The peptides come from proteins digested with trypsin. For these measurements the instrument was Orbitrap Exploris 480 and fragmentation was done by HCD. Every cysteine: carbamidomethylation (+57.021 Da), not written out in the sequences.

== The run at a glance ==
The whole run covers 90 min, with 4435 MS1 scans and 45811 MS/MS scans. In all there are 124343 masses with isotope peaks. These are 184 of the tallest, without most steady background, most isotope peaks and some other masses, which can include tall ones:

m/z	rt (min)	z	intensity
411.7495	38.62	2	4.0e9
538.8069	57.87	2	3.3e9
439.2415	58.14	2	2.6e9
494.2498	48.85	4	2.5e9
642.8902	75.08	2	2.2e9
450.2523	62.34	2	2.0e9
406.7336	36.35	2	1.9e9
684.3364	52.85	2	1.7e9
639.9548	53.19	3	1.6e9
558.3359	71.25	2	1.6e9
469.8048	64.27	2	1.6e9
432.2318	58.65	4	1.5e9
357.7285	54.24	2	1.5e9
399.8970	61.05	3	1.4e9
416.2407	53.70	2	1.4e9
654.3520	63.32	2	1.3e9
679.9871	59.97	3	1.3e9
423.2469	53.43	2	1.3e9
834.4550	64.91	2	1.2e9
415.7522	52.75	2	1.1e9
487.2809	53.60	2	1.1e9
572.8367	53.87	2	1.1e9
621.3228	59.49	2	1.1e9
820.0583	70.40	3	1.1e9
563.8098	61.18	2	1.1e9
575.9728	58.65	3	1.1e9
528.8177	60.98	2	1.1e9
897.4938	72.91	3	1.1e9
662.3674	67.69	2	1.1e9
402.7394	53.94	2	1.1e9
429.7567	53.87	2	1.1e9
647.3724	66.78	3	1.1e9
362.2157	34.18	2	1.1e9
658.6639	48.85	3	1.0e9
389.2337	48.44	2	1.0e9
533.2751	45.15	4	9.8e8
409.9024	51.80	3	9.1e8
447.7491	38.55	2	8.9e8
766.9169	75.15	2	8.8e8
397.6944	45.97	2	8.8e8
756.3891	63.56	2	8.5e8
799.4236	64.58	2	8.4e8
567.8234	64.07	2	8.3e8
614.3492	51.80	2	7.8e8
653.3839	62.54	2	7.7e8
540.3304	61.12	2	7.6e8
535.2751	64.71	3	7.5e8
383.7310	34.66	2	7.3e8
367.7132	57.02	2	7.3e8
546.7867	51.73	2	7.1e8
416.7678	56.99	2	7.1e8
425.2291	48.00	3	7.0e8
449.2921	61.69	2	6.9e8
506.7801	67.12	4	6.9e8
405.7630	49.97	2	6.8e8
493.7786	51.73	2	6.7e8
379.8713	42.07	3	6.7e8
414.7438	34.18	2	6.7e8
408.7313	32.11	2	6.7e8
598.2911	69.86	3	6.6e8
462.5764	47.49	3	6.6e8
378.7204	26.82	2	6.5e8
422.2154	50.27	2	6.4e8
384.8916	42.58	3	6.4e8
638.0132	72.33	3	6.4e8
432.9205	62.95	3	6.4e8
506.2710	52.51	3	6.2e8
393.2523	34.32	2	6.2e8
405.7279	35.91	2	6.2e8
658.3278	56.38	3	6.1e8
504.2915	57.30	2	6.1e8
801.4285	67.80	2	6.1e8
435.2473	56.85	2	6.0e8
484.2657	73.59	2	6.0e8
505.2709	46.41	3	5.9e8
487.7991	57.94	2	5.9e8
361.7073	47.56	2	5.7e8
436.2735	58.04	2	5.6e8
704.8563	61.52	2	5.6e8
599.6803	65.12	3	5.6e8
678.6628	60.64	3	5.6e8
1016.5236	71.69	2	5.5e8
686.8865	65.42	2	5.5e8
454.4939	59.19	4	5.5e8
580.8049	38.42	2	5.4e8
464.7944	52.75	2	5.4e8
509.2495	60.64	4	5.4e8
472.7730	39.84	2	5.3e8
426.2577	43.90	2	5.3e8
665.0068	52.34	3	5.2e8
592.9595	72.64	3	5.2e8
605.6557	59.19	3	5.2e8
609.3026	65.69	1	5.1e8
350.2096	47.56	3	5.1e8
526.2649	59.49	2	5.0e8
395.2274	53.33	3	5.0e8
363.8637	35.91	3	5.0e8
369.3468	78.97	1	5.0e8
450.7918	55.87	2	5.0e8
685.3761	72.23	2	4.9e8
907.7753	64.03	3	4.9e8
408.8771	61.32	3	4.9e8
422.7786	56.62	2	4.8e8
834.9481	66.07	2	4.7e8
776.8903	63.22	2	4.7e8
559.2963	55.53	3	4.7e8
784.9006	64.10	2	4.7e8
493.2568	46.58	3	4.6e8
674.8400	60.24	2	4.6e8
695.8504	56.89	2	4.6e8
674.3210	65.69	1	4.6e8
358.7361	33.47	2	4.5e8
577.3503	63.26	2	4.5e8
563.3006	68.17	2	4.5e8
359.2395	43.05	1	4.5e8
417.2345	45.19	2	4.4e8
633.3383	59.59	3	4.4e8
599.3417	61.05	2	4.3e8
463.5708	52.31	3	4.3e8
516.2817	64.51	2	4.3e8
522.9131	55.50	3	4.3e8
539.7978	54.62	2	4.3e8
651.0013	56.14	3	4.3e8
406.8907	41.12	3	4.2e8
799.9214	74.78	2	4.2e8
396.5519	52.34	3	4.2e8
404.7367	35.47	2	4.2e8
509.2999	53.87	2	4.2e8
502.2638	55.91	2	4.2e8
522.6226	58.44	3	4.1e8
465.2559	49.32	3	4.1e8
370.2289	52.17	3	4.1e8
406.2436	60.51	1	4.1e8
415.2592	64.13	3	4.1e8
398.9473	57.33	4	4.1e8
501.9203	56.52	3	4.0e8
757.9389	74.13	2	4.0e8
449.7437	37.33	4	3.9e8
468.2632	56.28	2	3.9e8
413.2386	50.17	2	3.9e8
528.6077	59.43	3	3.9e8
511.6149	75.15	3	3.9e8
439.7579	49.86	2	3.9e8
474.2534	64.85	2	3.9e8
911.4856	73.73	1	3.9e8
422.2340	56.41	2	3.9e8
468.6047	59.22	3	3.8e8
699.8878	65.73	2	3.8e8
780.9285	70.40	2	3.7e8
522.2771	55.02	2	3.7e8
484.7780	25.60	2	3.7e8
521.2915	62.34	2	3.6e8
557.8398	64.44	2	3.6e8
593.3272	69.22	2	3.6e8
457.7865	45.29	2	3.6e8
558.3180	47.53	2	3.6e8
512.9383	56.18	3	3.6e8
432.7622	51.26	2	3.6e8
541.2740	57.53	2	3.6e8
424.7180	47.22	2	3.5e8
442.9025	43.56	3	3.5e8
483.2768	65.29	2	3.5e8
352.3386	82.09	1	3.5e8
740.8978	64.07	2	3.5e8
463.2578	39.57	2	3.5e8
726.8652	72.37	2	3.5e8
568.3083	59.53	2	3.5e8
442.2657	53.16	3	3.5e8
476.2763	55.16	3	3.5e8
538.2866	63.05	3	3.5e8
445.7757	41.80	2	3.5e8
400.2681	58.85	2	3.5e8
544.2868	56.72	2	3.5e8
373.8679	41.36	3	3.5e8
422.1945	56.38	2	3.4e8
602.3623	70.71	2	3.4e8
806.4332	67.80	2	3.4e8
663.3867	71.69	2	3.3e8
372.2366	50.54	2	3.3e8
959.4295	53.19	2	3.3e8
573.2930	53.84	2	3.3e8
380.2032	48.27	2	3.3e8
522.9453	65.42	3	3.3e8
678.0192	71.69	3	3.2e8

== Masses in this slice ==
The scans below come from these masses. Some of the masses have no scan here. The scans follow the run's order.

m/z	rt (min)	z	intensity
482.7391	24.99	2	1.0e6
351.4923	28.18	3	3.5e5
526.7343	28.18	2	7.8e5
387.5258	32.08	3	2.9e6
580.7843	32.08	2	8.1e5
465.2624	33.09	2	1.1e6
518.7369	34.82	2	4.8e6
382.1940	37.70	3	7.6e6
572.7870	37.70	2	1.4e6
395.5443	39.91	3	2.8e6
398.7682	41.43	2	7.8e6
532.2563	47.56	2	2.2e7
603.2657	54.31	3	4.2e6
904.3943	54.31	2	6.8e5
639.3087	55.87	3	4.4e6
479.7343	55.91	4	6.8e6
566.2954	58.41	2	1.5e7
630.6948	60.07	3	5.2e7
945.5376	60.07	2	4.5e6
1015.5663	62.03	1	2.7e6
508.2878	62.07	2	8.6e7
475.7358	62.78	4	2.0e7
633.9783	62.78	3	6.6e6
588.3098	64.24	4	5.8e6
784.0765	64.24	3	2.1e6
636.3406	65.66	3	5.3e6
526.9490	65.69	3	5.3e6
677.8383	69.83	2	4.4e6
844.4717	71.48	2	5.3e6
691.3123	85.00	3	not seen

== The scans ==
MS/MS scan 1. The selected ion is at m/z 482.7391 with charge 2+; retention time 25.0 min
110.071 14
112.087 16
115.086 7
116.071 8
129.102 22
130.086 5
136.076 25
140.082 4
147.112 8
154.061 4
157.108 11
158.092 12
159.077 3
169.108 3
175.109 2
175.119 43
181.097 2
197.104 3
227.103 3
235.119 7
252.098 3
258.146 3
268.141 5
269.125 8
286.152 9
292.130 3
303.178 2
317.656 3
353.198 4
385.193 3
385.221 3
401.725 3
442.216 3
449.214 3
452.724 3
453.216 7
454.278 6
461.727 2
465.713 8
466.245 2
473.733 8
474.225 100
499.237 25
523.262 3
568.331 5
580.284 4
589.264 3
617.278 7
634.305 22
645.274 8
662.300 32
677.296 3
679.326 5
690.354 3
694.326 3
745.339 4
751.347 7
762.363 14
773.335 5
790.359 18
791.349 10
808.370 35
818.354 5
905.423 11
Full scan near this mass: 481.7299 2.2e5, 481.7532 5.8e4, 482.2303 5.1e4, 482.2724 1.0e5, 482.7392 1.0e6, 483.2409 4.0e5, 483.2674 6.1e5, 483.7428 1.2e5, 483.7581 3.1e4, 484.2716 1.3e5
Peak assignments: 175.119 y1, 303.178 y2, 466.245 y3, 523.262 y4, 580.284 y5, 694.326 y6, 751.347 y7, 808.370 y8, 385.193 b4, 442.216 b5, 499.237 b6, 662.300 b7, 790.359 b8, 157.108 y1-18, 158.092 y1-17, 286.152 y2-17, 449.214 y3-17, 677.296 y6-17, 791.349 y8-17, 197.104 b2-17, 645.274 b7-17, 773.335 b8-17, 634.305 a7, 762.363 a8, 473.733 precursor-18^2, 474.225 precursor-17^2, 292.130 int YQ, 112.087 imm. R-17, 136.076 imm. Y
Peptide: RGGNGGYQR [high]

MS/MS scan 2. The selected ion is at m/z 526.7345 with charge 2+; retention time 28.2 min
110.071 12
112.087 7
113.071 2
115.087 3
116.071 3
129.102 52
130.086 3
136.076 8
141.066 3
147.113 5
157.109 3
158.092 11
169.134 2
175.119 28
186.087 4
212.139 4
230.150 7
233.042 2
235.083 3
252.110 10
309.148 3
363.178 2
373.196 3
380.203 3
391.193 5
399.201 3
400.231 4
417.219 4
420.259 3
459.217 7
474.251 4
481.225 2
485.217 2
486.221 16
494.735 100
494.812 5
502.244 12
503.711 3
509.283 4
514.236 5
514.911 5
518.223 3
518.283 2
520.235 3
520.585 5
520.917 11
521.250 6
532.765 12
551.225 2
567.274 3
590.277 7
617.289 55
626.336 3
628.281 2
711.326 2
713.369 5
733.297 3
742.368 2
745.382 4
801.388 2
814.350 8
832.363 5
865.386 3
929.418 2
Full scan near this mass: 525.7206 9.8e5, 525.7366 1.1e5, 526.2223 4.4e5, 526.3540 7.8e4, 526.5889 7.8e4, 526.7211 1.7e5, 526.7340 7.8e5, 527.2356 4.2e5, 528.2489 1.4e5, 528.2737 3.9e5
Peak assignments: 175.119 y1, 551.225 y4, 502.244 b4, 157.109 y1-18, 158.092 y1-17, 733.297 y6-64, 832.363 y7-64, 485.217 b4-17, 814.350 b7-64, 474.251 a4, 494.735 precursor-64^2, 518.223 precursor-17^2, 112.087 imm. R-17
Peptide: RVMDM(ox)NDR [fairly high]

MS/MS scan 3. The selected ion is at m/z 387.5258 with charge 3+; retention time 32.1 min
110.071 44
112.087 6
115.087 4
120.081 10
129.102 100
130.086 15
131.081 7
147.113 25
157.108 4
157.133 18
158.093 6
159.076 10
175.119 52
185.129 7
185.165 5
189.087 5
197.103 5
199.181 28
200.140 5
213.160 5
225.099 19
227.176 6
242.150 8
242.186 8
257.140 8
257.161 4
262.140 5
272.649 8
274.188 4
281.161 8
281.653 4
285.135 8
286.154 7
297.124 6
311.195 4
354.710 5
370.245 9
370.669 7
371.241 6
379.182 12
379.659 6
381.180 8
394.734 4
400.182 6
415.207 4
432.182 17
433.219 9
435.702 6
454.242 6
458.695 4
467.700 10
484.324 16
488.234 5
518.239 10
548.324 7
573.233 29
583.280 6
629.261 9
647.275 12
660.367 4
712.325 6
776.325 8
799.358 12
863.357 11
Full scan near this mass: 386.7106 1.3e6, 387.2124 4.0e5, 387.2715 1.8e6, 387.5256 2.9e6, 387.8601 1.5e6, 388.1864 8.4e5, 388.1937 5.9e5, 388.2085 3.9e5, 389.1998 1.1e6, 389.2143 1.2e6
Peak assignments: 147.113 y1, 381.180 y3, 518.239 y4, 776.325 y6, 863.357 y7, 432.182 y7^2, 467.700 y8^2, 227.176 b2, 129.102 y1-18, 130.086 y1-17, 454.242 y4-64, 583.280 y5-64, 712.325 y6-64, 379.659 y6-18^2, 799.358 y7-64, 400.182 y7-64^2, 435.702 y8-64^2, 458.695 y8-18^2, 199.181 a2, 110.071 imm. H
Peptide: LLASEEHM(ox)SK [high]

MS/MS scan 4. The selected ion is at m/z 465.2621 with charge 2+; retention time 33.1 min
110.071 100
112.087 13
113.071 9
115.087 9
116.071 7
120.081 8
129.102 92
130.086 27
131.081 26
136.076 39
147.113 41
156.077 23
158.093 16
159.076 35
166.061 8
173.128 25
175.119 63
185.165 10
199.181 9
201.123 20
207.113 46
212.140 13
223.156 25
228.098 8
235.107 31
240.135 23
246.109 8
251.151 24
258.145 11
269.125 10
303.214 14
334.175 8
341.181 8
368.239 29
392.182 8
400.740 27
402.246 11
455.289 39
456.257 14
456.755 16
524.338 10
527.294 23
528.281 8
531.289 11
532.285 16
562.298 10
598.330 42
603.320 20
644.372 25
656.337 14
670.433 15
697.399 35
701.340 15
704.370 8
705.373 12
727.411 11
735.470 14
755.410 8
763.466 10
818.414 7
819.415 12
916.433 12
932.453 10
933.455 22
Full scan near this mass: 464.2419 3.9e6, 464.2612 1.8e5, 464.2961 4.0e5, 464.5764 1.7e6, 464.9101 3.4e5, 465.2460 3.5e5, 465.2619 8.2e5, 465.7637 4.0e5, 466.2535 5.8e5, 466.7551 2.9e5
Peak assignments: 175.119 y1, 402.246 y3, 531.289 y4, 644.372 y5, 400.740 y6^2, 528.281 b4, 656.337 b5, 755.410 b6, 158.093 y1-17, 269.125 b2-17, 727.411 a6, 456.257 precursor-18^2, 112.087 imm. R-17
Peptide: ERLEQVR [high]

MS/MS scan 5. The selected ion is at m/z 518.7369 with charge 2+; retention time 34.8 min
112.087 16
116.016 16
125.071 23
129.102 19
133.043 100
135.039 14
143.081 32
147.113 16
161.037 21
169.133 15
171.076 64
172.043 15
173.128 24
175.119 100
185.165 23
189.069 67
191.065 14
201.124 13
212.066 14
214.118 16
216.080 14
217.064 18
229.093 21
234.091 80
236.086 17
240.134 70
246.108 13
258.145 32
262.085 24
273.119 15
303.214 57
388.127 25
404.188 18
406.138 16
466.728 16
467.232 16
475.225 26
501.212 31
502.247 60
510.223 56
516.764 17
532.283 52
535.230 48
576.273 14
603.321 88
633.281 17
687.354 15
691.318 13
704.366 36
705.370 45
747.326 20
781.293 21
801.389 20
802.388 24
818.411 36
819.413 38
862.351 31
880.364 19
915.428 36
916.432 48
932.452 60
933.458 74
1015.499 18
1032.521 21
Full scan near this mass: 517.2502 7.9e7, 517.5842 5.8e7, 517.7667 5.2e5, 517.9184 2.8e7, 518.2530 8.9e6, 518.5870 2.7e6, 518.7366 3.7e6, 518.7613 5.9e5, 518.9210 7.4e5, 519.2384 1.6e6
Compared with scan 2, the neutral mass is about 16.00 Da lighter. Recurring here: that scan's b4 and y1. Shifted by that mass: that scan's y4 to 535.230.
Peak assignments: 175.119 y1, 404.188 y3, 535.230 y4, 781.293 y6, 880.364 y7, 502.247 b4, 633.281 b5, 747.326 b6, 862.351 b7, 273.119 y2-17, 510.223 precursor-17^2, 112.087 imm. R-17
Peptide: RVMDMNDR [high]

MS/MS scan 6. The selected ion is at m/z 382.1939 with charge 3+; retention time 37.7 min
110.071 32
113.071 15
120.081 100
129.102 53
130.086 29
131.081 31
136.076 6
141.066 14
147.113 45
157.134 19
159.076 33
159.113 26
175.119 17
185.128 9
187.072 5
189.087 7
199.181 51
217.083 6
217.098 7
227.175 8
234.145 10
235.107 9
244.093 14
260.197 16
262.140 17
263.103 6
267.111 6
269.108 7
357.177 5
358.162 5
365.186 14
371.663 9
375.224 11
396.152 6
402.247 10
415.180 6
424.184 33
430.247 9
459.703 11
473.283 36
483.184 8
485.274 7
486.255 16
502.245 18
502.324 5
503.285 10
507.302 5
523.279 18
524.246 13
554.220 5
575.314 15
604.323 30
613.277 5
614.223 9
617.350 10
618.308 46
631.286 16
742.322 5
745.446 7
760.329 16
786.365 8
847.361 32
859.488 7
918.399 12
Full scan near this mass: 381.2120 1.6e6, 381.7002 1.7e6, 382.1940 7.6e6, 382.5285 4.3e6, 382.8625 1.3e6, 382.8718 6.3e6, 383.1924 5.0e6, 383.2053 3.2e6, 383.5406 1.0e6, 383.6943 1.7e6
Against scan 3, the neutral mass is about 16.00 Da lighter. Recurring here: scan 3's b2 and y1. Shifted by that mass, divided by the ion's charge: that scan's y3 to 365.186, y4 to 502.245, y6 to 760.329, y7 to 847.361, y7^2 to 424.184.
Peak assignments: 147.113 y1, 234.145 y2, 365.186 y3, 502.245 y4, 631.286 y5, 760.329 y6, 847.361 y7, 424.184 y7^2, 918.399 y8, 459.703 y8^2, 227.175 b2, 129.102 y1-18, 130.086 y1-17, 613.277 y5-18, 742.322 y6-18, 371.663 y6-18^2, 415.180 y7-18^2, 199.181 a2, 396.152 int EEH, 483.184 int SEEH, 110.071 imm. H
Peptide: LLASEEHMSK [high]
Probable co-eluting peptide: TGENKDELLK [z=3] - 159.076 b2, 260.197 y2, 502.324 y4, 617.350 y5, 745.446 y6, 859.488 y7

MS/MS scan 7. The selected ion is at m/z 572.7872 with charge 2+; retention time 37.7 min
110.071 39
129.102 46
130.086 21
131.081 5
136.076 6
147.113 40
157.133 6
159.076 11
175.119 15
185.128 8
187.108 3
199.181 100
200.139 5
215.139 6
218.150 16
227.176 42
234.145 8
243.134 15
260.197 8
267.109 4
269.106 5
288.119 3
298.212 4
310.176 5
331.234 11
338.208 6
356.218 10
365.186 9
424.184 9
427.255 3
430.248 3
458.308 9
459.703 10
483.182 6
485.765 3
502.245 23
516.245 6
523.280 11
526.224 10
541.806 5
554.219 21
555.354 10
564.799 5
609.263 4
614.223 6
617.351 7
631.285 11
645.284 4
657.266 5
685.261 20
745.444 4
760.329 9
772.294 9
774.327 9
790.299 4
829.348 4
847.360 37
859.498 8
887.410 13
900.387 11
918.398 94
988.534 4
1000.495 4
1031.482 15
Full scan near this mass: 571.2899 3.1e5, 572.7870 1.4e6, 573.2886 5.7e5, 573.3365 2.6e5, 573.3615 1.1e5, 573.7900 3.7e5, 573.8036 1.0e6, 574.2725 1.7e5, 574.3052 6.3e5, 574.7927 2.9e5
Same neutral mass as scan 6, in a different charge state and at about the same time. Shared peaks include that scan's y3, y4, y5, y6, y7, y7^2, y8 and y8^2.
Peak assignments: 147.113 y1, 234.145 y2, 365.186 y3, 502.245 y4, 631.285 y5, 760.329 y6, 847.360 y7, 424.184 y7^2, 918.398 y8, 459.703 y8^2, 1031.482 y9, 516.245 y9^2, 227.176 b2, 298.212 b3, 129.102 y1-18, 130.086 y1-17, 829.348 y7-18, 900.387 y8-18, 199.181 a2, 131.081 int AS-28, 157.133 int LA-28, 159.076 int AS, 185.128 int LA, 267.109 int EH, 269.106 int HM, 288.119 int ASE, 483.182 int SEEH, 110.071 imm. H
Peptide: LLASEEHMSK [high]

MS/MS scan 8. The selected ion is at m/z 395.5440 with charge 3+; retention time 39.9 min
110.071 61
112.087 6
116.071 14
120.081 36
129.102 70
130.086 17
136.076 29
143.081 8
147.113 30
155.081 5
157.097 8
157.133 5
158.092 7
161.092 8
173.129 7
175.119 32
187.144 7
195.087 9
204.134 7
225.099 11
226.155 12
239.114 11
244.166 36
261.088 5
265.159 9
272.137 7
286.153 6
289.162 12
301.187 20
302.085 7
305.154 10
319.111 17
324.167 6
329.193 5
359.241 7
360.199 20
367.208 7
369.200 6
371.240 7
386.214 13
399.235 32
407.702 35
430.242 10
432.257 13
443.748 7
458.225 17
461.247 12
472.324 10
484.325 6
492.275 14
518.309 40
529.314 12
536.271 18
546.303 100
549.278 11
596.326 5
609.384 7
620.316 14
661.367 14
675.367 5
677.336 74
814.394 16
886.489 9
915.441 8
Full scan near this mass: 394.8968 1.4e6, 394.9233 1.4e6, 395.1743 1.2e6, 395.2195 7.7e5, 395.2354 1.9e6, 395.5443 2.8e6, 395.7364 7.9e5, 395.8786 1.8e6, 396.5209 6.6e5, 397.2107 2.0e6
Peak assignments: 175.119 y1, 329.193 y3, 386.214 y4, 549.278 y5, 620.316 y6, 677.336 y7, 814.394 y8, 407.702 y8^2, 915.441 y9, 458.225 y9^2, 536.271 y11^2, 158.092 y1-17, 110.071 imm. H, 112.087 imm. R-17, 136.076 imm. Y
Peptide: IGVTHGAYGPGR [high]

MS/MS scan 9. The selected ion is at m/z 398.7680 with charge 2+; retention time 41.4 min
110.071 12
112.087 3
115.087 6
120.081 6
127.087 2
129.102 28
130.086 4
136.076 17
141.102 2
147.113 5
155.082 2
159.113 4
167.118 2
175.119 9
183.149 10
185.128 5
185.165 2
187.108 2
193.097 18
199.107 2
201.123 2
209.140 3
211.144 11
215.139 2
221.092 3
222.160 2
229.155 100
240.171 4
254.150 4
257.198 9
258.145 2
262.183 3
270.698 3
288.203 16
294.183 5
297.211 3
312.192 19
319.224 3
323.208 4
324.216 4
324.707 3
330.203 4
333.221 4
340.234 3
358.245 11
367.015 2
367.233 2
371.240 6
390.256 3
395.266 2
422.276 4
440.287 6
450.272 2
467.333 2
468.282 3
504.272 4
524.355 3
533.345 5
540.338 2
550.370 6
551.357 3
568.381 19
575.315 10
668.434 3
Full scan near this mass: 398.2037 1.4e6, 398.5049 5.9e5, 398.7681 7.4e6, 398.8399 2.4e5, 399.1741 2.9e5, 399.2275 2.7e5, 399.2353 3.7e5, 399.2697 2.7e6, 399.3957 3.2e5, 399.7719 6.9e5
Peak assignments: 229.155 y2, 330.203 y3, 540.338 y5, 668.434 y6, 257.198 b2, 467.333 b4, 568.381 b5, 333.221 b6^2, 211.144 y2-18, 312.192 y3-18, 240.171 b2-17, 550.370 b5-18, 551.357 b5-17, 324.216 b6-18^2, 324.707 b6-17^2, 390.256 precursor-17^2, 199.107 int TP, 215.139 int LT, 440.287 int KPLT
Peptide: KKPLTPL [fairly high]

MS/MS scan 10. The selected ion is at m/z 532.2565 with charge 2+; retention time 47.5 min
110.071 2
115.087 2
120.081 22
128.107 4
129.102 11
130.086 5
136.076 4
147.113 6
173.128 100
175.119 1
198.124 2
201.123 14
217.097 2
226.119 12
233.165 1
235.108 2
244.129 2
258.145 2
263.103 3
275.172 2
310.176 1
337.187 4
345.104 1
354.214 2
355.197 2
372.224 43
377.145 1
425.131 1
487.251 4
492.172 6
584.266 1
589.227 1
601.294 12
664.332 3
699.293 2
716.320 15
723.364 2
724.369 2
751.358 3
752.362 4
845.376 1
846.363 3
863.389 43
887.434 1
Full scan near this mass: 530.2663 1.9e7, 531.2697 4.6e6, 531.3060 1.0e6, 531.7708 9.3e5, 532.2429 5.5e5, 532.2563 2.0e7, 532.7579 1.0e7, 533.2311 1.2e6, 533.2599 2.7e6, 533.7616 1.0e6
Peak assignments: 147.113 y1, 275.172 y2, 372.224 y3, 487.251 y4, 244.129 y4^2, 601.294 y5, 716.320 y6, 863.389 y7, 201.123 b2, 129.102 y1-18, 130.086 y1-17, 258.145 y2-17, 354.214 y3-18, 355.197 y3-17, 584.266 y5-17, 699.293 y6-17, 845.376 y7-18, 846.363 y7-17, 173.128 a2, 198.124 int PQ-28, 226.119 int PQ, 235.108 int FD-28, 263.103 int FD, 345.104 int DND, 377.145 int FDN, 492.172 int FDND, 120.081 imm. F
Peptide: SIFDNDPQK [high]

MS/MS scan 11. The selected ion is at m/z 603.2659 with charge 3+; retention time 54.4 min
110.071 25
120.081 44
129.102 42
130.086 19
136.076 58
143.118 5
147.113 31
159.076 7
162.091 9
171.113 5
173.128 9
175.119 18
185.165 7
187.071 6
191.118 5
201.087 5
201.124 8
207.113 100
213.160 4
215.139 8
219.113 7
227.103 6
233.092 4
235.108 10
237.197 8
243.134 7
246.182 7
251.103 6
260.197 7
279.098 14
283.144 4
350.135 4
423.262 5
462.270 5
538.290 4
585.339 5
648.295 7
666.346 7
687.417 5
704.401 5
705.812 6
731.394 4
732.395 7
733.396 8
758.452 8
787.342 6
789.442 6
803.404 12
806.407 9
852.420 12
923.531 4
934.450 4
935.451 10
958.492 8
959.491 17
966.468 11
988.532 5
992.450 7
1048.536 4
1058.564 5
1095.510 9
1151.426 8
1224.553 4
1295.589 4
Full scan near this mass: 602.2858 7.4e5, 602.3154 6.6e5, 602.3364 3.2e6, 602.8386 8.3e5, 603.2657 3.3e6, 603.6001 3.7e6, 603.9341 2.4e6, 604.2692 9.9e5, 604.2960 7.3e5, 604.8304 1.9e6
Peak assignments: 147.113 y1, 260.197 y2, 423.262 y3, 538.290 y4, 666.346 y5, 803.404 y6, 966.468 y7, 1095.510 y8, 1224.553 y9, 1295.589 y10, 648.295 y10^2, 705.812 y11^2, 787.342 y12^2, 235.108 b2, 129.102 y1-18, 130.086 y1-17, 207.113 a2, 159.076 int DA-28, 187.071 int DA, 201.087 int AE, 251.103 int YD-28, 279.098 int YD, 350.135 int YDA, 110.071 imm. H, 120.081 imm. F, 136.076 imm. Y
Peptide: SFYDAEEYHQDYLK [high]

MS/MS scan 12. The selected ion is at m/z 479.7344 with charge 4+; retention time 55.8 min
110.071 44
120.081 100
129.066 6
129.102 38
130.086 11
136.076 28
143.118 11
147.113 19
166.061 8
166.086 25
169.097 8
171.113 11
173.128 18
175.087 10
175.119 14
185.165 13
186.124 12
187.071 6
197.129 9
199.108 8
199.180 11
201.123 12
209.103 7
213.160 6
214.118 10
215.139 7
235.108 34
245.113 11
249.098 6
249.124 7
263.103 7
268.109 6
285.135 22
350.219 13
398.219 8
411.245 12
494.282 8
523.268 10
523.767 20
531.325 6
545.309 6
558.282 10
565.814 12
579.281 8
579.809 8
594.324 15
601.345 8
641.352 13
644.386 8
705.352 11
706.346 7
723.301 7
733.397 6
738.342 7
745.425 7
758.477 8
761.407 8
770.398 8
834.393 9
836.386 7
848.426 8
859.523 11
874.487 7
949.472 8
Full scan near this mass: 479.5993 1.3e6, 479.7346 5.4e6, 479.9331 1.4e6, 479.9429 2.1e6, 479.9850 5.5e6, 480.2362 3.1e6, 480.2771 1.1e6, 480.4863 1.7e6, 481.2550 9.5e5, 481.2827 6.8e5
Peak assignments: 411.245 y3, 558.282 y4, 705.352 y5, 834.393 y6, 738.342 y11^2, 214.118 b2, 494.282 y4-64, 641.352 y5-64, 770.398 y6-64, 706.346 y11-64^2, 186.124 a2, 110.071 imm. H, 120.081 imm. F
Peptide: VNVQHEDIFEFM(ox)HRV [fairly high]

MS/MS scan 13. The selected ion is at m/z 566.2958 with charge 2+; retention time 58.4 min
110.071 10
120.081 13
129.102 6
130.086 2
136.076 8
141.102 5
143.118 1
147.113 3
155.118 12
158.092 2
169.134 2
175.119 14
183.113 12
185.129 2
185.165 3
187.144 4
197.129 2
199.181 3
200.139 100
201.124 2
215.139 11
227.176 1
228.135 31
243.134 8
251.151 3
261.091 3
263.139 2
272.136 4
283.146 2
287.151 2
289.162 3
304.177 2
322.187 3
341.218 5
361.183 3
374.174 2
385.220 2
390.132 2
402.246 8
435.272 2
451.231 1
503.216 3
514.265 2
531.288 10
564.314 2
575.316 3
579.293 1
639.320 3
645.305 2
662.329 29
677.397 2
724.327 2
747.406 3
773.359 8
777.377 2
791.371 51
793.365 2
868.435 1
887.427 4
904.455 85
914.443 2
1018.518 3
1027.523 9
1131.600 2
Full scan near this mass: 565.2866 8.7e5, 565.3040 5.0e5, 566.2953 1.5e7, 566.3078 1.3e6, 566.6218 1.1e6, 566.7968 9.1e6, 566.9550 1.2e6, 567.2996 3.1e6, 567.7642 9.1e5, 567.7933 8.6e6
Peak assignments: 175.119 y1, 361.183 y3, 531.288 y5, 662.329 y6, 791.371 y7, 904.455 y8, 228.135 b2, 341.218 b3, 158.092 y1-17, 272.136 y2-18, 514.265 y5-17, 645.305 y6-17, 773.359 y7-18, 887.427 y8-17, 200.139 a2, 215.139 int IE-28, 243.134 int IE, 261.091 int EM, 374.174 int IEM
Peptide: LNIEMAVADR [medium]

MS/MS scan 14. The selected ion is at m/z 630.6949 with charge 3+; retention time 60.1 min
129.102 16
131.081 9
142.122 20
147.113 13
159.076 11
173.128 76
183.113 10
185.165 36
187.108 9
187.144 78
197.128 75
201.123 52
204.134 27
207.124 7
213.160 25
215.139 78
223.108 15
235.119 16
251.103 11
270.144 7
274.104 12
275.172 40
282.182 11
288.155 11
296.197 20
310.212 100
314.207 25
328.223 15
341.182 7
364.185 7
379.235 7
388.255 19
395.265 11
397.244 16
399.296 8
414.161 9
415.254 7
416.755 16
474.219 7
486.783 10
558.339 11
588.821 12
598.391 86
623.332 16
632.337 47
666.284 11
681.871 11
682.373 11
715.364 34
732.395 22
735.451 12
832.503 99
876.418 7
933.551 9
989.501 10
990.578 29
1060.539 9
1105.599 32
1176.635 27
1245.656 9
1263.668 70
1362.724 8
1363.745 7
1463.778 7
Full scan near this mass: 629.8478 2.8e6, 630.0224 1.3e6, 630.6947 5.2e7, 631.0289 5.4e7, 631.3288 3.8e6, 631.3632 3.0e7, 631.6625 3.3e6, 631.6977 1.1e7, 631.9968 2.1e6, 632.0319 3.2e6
Peak assignments: 147.113 y1, 204.134 y2, 275.172 y3, 388.255 y4, 598.391 y6, 735.451 y7, 832.503 y8, 416.755 y8^2, 933.551 y9, 990.578 y10, 1105.599 y11, 1176.635 y12, 588.821 y12^2, 1263.668 y13, 632.337 y13^2, 1362.724 y14, 681.871 y14^2, 1463.778 y15, 732.395 y15^2, 215.139 b2, 328.223 b3, 129.102 y1-18, 187.108 y2-17, 486.783 y10-18^2, 1245.656 y13-18, 623.332 y13-18^2, 197.128 b2-18, 310.212 b3-18, 187.144 a2, 131.081 int SA-28, 159.076 int SA, 173.128 int VT-28, 183.113 int VT-18, 185.165 int LV-28, 201.123 int VT, 207.124 int PH-28, 213.160 int LV, 235.119 int PH, 270.144 int TVS-18, 274.104 int SAD, 288.155 int TVS, 296.197 int TLV-18, 314.207 int TLV, 395.265 int PIIA, 415.254 int TLVT, 558.339 int PHPII, 682.373 y14^2+i
Peptide: ITLVTVSADGTPHPIIAGK [high]

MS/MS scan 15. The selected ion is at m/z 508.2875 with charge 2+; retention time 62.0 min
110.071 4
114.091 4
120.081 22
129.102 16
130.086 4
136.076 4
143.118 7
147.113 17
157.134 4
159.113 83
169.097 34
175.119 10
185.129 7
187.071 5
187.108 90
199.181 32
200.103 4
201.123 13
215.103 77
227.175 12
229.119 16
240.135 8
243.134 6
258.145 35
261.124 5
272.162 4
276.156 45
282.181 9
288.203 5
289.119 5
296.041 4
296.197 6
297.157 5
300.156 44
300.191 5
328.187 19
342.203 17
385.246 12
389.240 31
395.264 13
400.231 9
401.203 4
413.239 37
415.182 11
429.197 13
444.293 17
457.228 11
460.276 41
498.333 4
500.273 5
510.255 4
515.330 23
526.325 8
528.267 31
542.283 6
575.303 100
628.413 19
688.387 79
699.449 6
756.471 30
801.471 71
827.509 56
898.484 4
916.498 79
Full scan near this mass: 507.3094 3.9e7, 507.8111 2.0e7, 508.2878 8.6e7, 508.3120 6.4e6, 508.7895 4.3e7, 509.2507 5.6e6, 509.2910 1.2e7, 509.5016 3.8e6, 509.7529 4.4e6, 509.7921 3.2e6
Peak assignments: 147.113 y1, 276.156 y2, 389.240 y3, 460.276 y4, 575.303 y5, 688.387 y6, 801.471 y7, 916.498 y8, 215.103 b2, 328.187 b3, 129.102 y1-18, 130.086 y1-17, 258.145 y2-18, 898.484 y8-18, 187.108 a2, 300.191 a3, 157.134 int AI-28, 185.129 int AI, 187.071 int DA, 199.181 int LI-28, 201.123 int DL-28, 227.175 int LI, 229.119 int DL, 243.134 int IE, 300.156 int IDA, 342.203 int DLI, 413.239 int LIDA, 429.197 int DAIE, 457.228 int DLID
Peptide: VDLIDAIEK [high]

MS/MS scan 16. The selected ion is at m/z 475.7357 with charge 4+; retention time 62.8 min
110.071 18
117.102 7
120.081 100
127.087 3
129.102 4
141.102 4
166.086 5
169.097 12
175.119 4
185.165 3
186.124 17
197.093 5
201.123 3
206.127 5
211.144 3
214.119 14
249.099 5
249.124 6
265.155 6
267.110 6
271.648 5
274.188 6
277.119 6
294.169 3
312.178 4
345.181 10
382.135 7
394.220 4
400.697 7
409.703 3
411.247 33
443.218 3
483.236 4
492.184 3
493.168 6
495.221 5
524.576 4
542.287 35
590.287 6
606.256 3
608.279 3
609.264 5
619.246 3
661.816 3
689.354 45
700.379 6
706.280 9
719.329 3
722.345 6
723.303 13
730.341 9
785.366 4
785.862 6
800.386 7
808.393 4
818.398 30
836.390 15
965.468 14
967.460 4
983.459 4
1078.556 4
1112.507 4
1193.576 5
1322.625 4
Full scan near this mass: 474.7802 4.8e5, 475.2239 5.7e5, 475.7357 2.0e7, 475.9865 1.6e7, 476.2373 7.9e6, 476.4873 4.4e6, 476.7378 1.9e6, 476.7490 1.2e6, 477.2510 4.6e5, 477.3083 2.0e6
Against scan 12, this peptide measures about 15.99 Da lighter. The peaks in common include scan 12's b2 and y3. Moved by the same mass, divided by the ion's charge: that scan's y4 to 542.287, y5 to 689.354, y6 to 818.398, y11^2 to 730.341.
Peak assignments: 274.188 y2, 411.247 y3, 206.127 y3^2, 542.287 y4, 271.648 y4^2, 689.354 y5, 345.181 y5^2, 818.398 y6, 409.703 y6^2, 965.468 y7, 483.236 y7^2, 1078.556 y8, 1193.576 y9, 1322.625 y10, 661.816 y10^2, 730.341 y11^2, 214.119 b2, 394.220 y3-17, 800.386 y6-18, 400.697 y6-18^2, 785.366 y12-18^2, 785.862 y12-17^2, 197.093 b2-17, 186.124 a2, 249.099 int HE-18, 249.124 int FE-28, 267.110 int HE, 277.119 int FE, 294.169 int HR, 382.135 int HED, 495.221 int HEDI, 110.071 imm. H, 120.081 imm. F
Peptide: VNVQHEDIFEFMHRV [high]

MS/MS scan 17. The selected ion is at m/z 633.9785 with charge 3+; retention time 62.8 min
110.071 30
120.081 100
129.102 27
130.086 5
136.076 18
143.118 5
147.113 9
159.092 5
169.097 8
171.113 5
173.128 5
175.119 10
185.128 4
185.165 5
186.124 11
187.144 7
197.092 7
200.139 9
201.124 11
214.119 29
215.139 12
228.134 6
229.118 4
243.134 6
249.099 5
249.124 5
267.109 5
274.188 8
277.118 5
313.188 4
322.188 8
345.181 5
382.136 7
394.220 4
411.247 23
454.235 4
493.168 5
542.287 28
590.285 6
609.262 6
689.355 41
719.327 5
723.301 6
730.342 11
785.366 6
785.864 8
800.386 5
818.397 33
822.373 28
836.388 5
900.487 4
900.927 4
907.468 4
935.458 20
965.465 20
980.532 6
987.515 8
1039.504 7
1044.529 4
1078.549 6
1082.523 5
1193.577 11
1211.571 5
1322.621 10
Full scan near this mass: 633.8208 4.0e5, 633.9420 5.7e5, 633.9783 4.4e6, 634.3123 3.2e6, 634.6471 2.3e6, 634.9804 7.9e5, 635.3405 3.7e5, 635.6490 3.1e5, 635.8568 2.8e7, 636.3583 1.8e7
Same neutral mass as scan 16, at another charge and at about the same time. The peaks in common include that scan's y5, y5^2, y6, y7, y8, y9, y10 and y11^2.
Peak assignments: 274.188 y2, 411.247 y3, 542.287 y4, 689.355 y5, 345.181 y5^2, 818.397 y6, 965.465 y7, 1078.549 y8, 1193.577 y9, 1322.621 y10, 730.342 y11^2, 900.927 y14^2, 214.119 b2, 313.188 b3, 822.373 b7, 935.458 b8, 1082.523 b9, 1211.571 b10, 394.220 y3-17, 800.386 y6-18, 785.366 y12-18^2, 785.864 y12-17^2, 197.092 b2-17, 186.124 a2, 907.468 a8, 200.139 int VQ-28, 201.124 int DI-28, 228.134 int VQ, 229.118 int DI, 249.099 int HE-18, 249.124 int FE-28, 267.109 int HE, 277.118 int FE, 382.136 int HED, 110.071 imm. H, 120.081 imm. F
Peptide: VNVQHEDIFEFMHRV [high]

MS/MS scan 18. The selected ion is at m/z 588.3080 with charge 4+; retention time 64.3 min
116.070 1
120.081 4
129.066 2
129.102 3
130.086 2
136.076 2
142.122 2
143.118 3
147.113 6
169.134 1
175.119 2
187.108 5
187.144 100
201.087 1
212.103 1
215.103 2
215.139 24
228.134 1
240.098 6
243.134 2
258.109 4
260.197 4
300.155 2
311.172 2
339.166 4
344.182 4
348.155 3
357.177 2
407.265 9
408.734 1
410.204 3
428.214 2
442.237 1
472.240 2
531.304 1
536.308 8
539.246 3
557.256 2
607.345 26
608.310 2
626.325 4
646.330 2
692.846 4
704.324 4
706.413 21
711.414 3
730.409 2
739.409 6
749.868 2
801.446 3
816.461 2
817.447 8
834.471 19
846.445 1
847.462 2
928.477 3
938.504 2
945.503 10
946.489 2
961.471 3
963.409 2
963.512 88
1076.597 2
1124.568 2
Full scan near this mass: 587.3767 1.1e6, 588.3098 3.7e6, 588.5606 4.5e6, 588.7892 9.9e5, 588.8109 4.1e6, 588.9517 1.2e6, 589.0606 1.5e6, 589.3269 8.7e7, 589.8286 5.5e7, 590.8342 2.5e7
Peak assignments: 175.119 y1, 730.409 y6, 801.446 y7, 938.504 y8, 1124.568 y10, 692.846 y12^2, 749.868 y13^2, 442.237 b4, 626.325 b6, 739.409 b7, 946.489 y17-17^2, 608.310 b6-18, 711.414 a7, 136.076 imm. Y
Peptide: REGVPSIINPYDAHALEEAIR [fairly high]

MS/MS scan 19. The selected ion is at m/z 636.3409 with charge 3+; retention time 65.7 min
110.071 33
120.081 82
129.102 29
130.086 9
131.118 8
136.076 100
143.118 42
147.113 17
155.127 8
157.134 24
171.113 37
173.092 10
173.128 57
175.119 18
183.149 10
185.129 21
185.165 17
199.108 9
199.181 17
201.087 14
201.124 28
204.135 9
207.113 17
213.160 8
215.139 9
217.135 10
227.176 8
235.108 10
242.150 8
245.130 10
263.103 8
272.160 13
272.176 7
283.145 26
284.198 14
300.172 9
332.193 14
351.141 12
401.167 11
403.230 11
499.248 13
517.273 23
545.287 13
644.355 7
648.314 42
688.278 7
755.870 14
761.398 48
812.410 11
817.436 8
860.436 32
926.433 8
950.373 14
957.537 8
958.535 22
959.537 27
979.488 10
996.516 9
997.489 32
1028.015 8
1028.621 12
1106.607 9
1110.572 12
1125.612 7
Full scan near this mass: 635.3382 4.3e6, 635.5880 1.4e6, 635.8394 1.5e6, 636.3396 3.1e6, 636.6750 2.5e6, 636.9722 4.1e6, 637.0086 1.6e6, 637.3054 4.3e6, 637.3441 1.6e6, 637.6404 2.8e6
Peak assignments: 175.119 y1, 545.287 y4, 644.355 y5, 860.436 y7, 997.489 y8, 499.248 y8^2, 1110.572 y9, 755.870 y13^2, 812.410 y14^2, 171.113 b2, 284.198 b3, 143.118 a2, 401.167 int LGDD, 110.071 imm. H
Peptide: AVLLGDDIIHSEVPCLR [high]

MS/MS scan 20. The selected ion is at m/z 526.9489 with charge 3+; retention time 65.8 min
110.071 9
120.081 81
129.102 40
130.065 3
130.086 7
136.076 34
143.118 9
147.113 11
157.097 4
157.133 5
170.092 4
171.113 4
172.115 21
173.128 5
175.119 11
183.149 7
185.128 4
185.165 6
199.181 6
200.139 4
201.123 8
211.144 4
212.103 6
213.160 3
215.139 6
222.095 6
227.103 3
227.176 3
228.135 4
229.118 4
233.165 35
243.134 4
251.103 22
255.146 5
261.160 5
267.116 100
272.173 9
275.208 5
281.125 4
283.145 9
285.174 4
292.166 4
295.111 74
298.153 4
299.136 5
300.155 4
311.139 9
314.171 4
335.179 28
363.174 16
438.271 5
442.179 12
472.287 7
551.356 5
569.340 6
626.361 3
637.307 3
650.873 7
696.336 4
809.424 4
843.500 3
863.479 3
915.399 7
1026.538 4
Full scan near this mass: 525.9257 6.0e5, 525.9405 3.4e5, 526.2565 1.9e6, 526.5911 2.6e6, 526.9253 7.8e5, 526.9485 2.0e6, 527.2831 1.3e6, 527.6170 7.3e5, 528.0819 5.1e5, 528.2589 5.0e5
Peak assignments: 147.113 y1, 275.208 y2, 438.271 y3, 551.356 y4, 650.873 y10^2, 915.399 b7, 129.102 y1-18, 130.086 y1-17, 311.139 b5-18^2, 251.103 a2, 120.081 imm. F, 136.076 imm. Y
Peptide: DYGRFFELLYKK [high]

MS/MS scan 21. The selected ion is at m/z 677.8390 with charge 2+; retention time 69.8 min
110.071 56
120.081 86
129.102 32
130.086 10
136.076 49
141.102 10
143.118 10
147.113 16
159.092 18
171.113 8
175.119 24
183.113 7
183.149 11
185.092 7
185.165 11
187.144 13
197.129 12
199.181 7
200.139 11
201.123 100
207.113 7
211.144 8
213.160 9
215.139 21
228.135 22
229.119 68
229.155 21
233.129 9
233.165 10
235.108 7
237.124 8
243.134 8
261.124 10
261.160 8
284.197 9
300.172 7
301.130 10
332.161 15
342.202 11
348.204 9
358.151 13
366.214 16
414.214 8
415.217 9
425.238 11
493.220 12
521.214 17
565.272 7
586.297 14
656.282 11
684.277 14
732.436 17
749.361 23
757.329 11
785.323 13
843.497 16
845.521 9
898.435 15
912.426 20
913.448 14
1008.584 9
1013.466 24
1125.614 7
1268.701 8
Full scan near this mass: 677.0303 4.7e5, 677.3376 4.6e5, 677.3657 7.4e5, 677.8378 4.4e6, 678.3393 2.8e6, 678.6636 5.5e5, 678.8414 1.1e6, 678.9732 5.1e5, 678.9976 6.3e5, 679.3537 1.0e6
Peak assignments: 229.155 y2, 366.214 y3, 586.297 y5, 749.361 y6, 912.426 y7, 1013.466 y8, 229.119 b2, 342.202 b3, 211.144 y2-18, 348.204 y3-18, 425.238 b4-18, 201.123 a2, 358.151 int GYH, 521.214 int YGYH, 110.071 imm. H, 136.076 imm. Y
Peptide: DLLTYYGYHPL [high]

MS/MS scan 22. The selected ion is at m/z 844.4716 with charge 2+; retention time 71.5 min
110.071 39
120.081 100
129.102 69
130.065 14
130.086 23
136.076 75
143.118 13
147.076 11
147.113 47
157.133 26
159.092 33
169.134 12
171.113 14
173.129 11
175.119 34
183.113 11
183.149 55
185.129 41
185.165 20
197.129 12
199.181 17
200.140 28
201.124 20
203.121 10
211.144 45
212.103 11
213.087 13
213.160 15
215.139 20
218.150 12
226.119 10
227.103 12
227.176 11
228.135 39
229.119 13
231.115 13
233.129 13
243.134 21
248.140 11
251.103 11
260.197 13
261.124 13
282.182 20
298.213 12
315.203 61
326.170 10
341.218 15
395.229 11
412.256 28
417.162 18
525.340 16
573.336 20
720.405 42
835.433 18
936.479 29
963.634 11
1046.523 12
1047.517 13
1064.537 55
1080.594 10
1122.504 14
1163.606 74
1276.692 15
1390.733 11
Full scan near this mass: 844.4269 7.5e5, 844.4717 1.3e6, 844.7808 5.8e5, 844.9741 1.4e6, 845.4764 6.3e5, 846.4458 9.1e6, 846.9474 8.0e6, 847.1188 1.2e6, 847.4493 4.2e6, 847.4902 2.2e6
Peak assignments: 175.119 y1, 573.336 y5, 720.405 y6, 835.433 y7, 936.479 y8, 1064.537 y9, 1163.606 y10, 1276.692 y11, 1390.733 y12, 185.129 b2, 298.213 b3, 412.256 b4, 525.340 b5, 1046.523 y9-18, 1047.517 y9-17, 395.229 b4-17, 157.133 a2, 341.218 int LLN, 120.081 imm. F
Peptide: ALLNIVQTDFPITSR [high]

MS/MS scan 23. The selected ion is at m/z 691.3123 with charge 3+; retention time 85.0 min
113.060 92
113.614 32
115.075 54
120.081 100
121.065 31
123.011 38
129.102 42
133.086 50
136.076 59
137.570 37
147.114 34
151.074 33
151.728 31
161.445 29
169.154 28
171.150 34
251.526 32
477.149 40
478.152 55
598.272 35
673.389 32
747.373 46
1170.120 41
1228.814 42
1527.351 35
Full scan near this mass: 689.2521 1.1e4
Peak assignments: none made
Peptide: none found

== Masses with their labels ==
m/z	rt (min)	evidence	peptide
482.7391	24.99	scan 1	RGGNGGYQR
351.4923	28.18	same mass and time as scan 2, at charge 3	RVMDM(ox)NDR
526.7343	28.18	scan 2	RVMDM(ox)NDR
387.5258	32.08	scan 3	LLASEEHM(ox)SK
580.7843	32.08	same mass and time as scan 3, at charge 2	LLASEEHM(ox)SK
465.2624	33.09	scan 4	ERLEQVR
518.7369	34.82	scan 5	RVMDMNDR
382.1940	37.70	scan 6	LLASEEHMSK
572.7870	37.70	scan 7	LLASEEHMSK
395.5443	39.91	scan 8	IGVTHGAYGPGR
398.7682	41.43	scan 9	KKPLTPL
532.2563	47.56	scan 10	SIFDNDPQK
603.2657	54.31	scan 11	SFYDAEEYHQDYLK
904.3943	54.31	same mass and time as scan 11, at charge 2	SFYDAEEYHQDYLK
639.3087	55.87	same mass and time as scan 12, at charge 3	VNVQHEDIFEFM(ox)HRV
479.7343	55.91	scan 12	VNVQHEDIFEFM(ox)HRV
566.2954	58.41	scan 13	LNIEMAVADR (uncertain)
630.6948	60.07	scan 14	ITLVTVSADGTPHPIIAGK
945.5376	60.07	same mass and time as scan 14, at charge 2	ITLVTVSADGTPHPIIAGK
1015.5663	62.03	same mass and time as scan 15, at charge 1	VDLIDAIEK
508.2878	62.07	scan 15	VDLIDAIEK
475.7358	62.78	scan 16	VNVQHEDIFEFMHRV
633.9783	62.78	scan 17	VNVQHEDIFEFMHRV
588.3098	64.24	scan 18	REGVPSIINPYDAHALEEAIR
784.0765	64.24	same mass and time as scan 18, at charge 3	REGVPSIINPYDAHALEEAIR
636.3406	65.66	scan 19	AVLLGDDIIHSEVPCLR
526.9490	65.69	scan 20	DYGRFFELLYKK
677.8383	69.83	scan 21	DLLTYYGYHPL
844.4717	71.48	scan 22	ALLNIVQTDFPITSR
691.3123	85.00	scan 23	unknown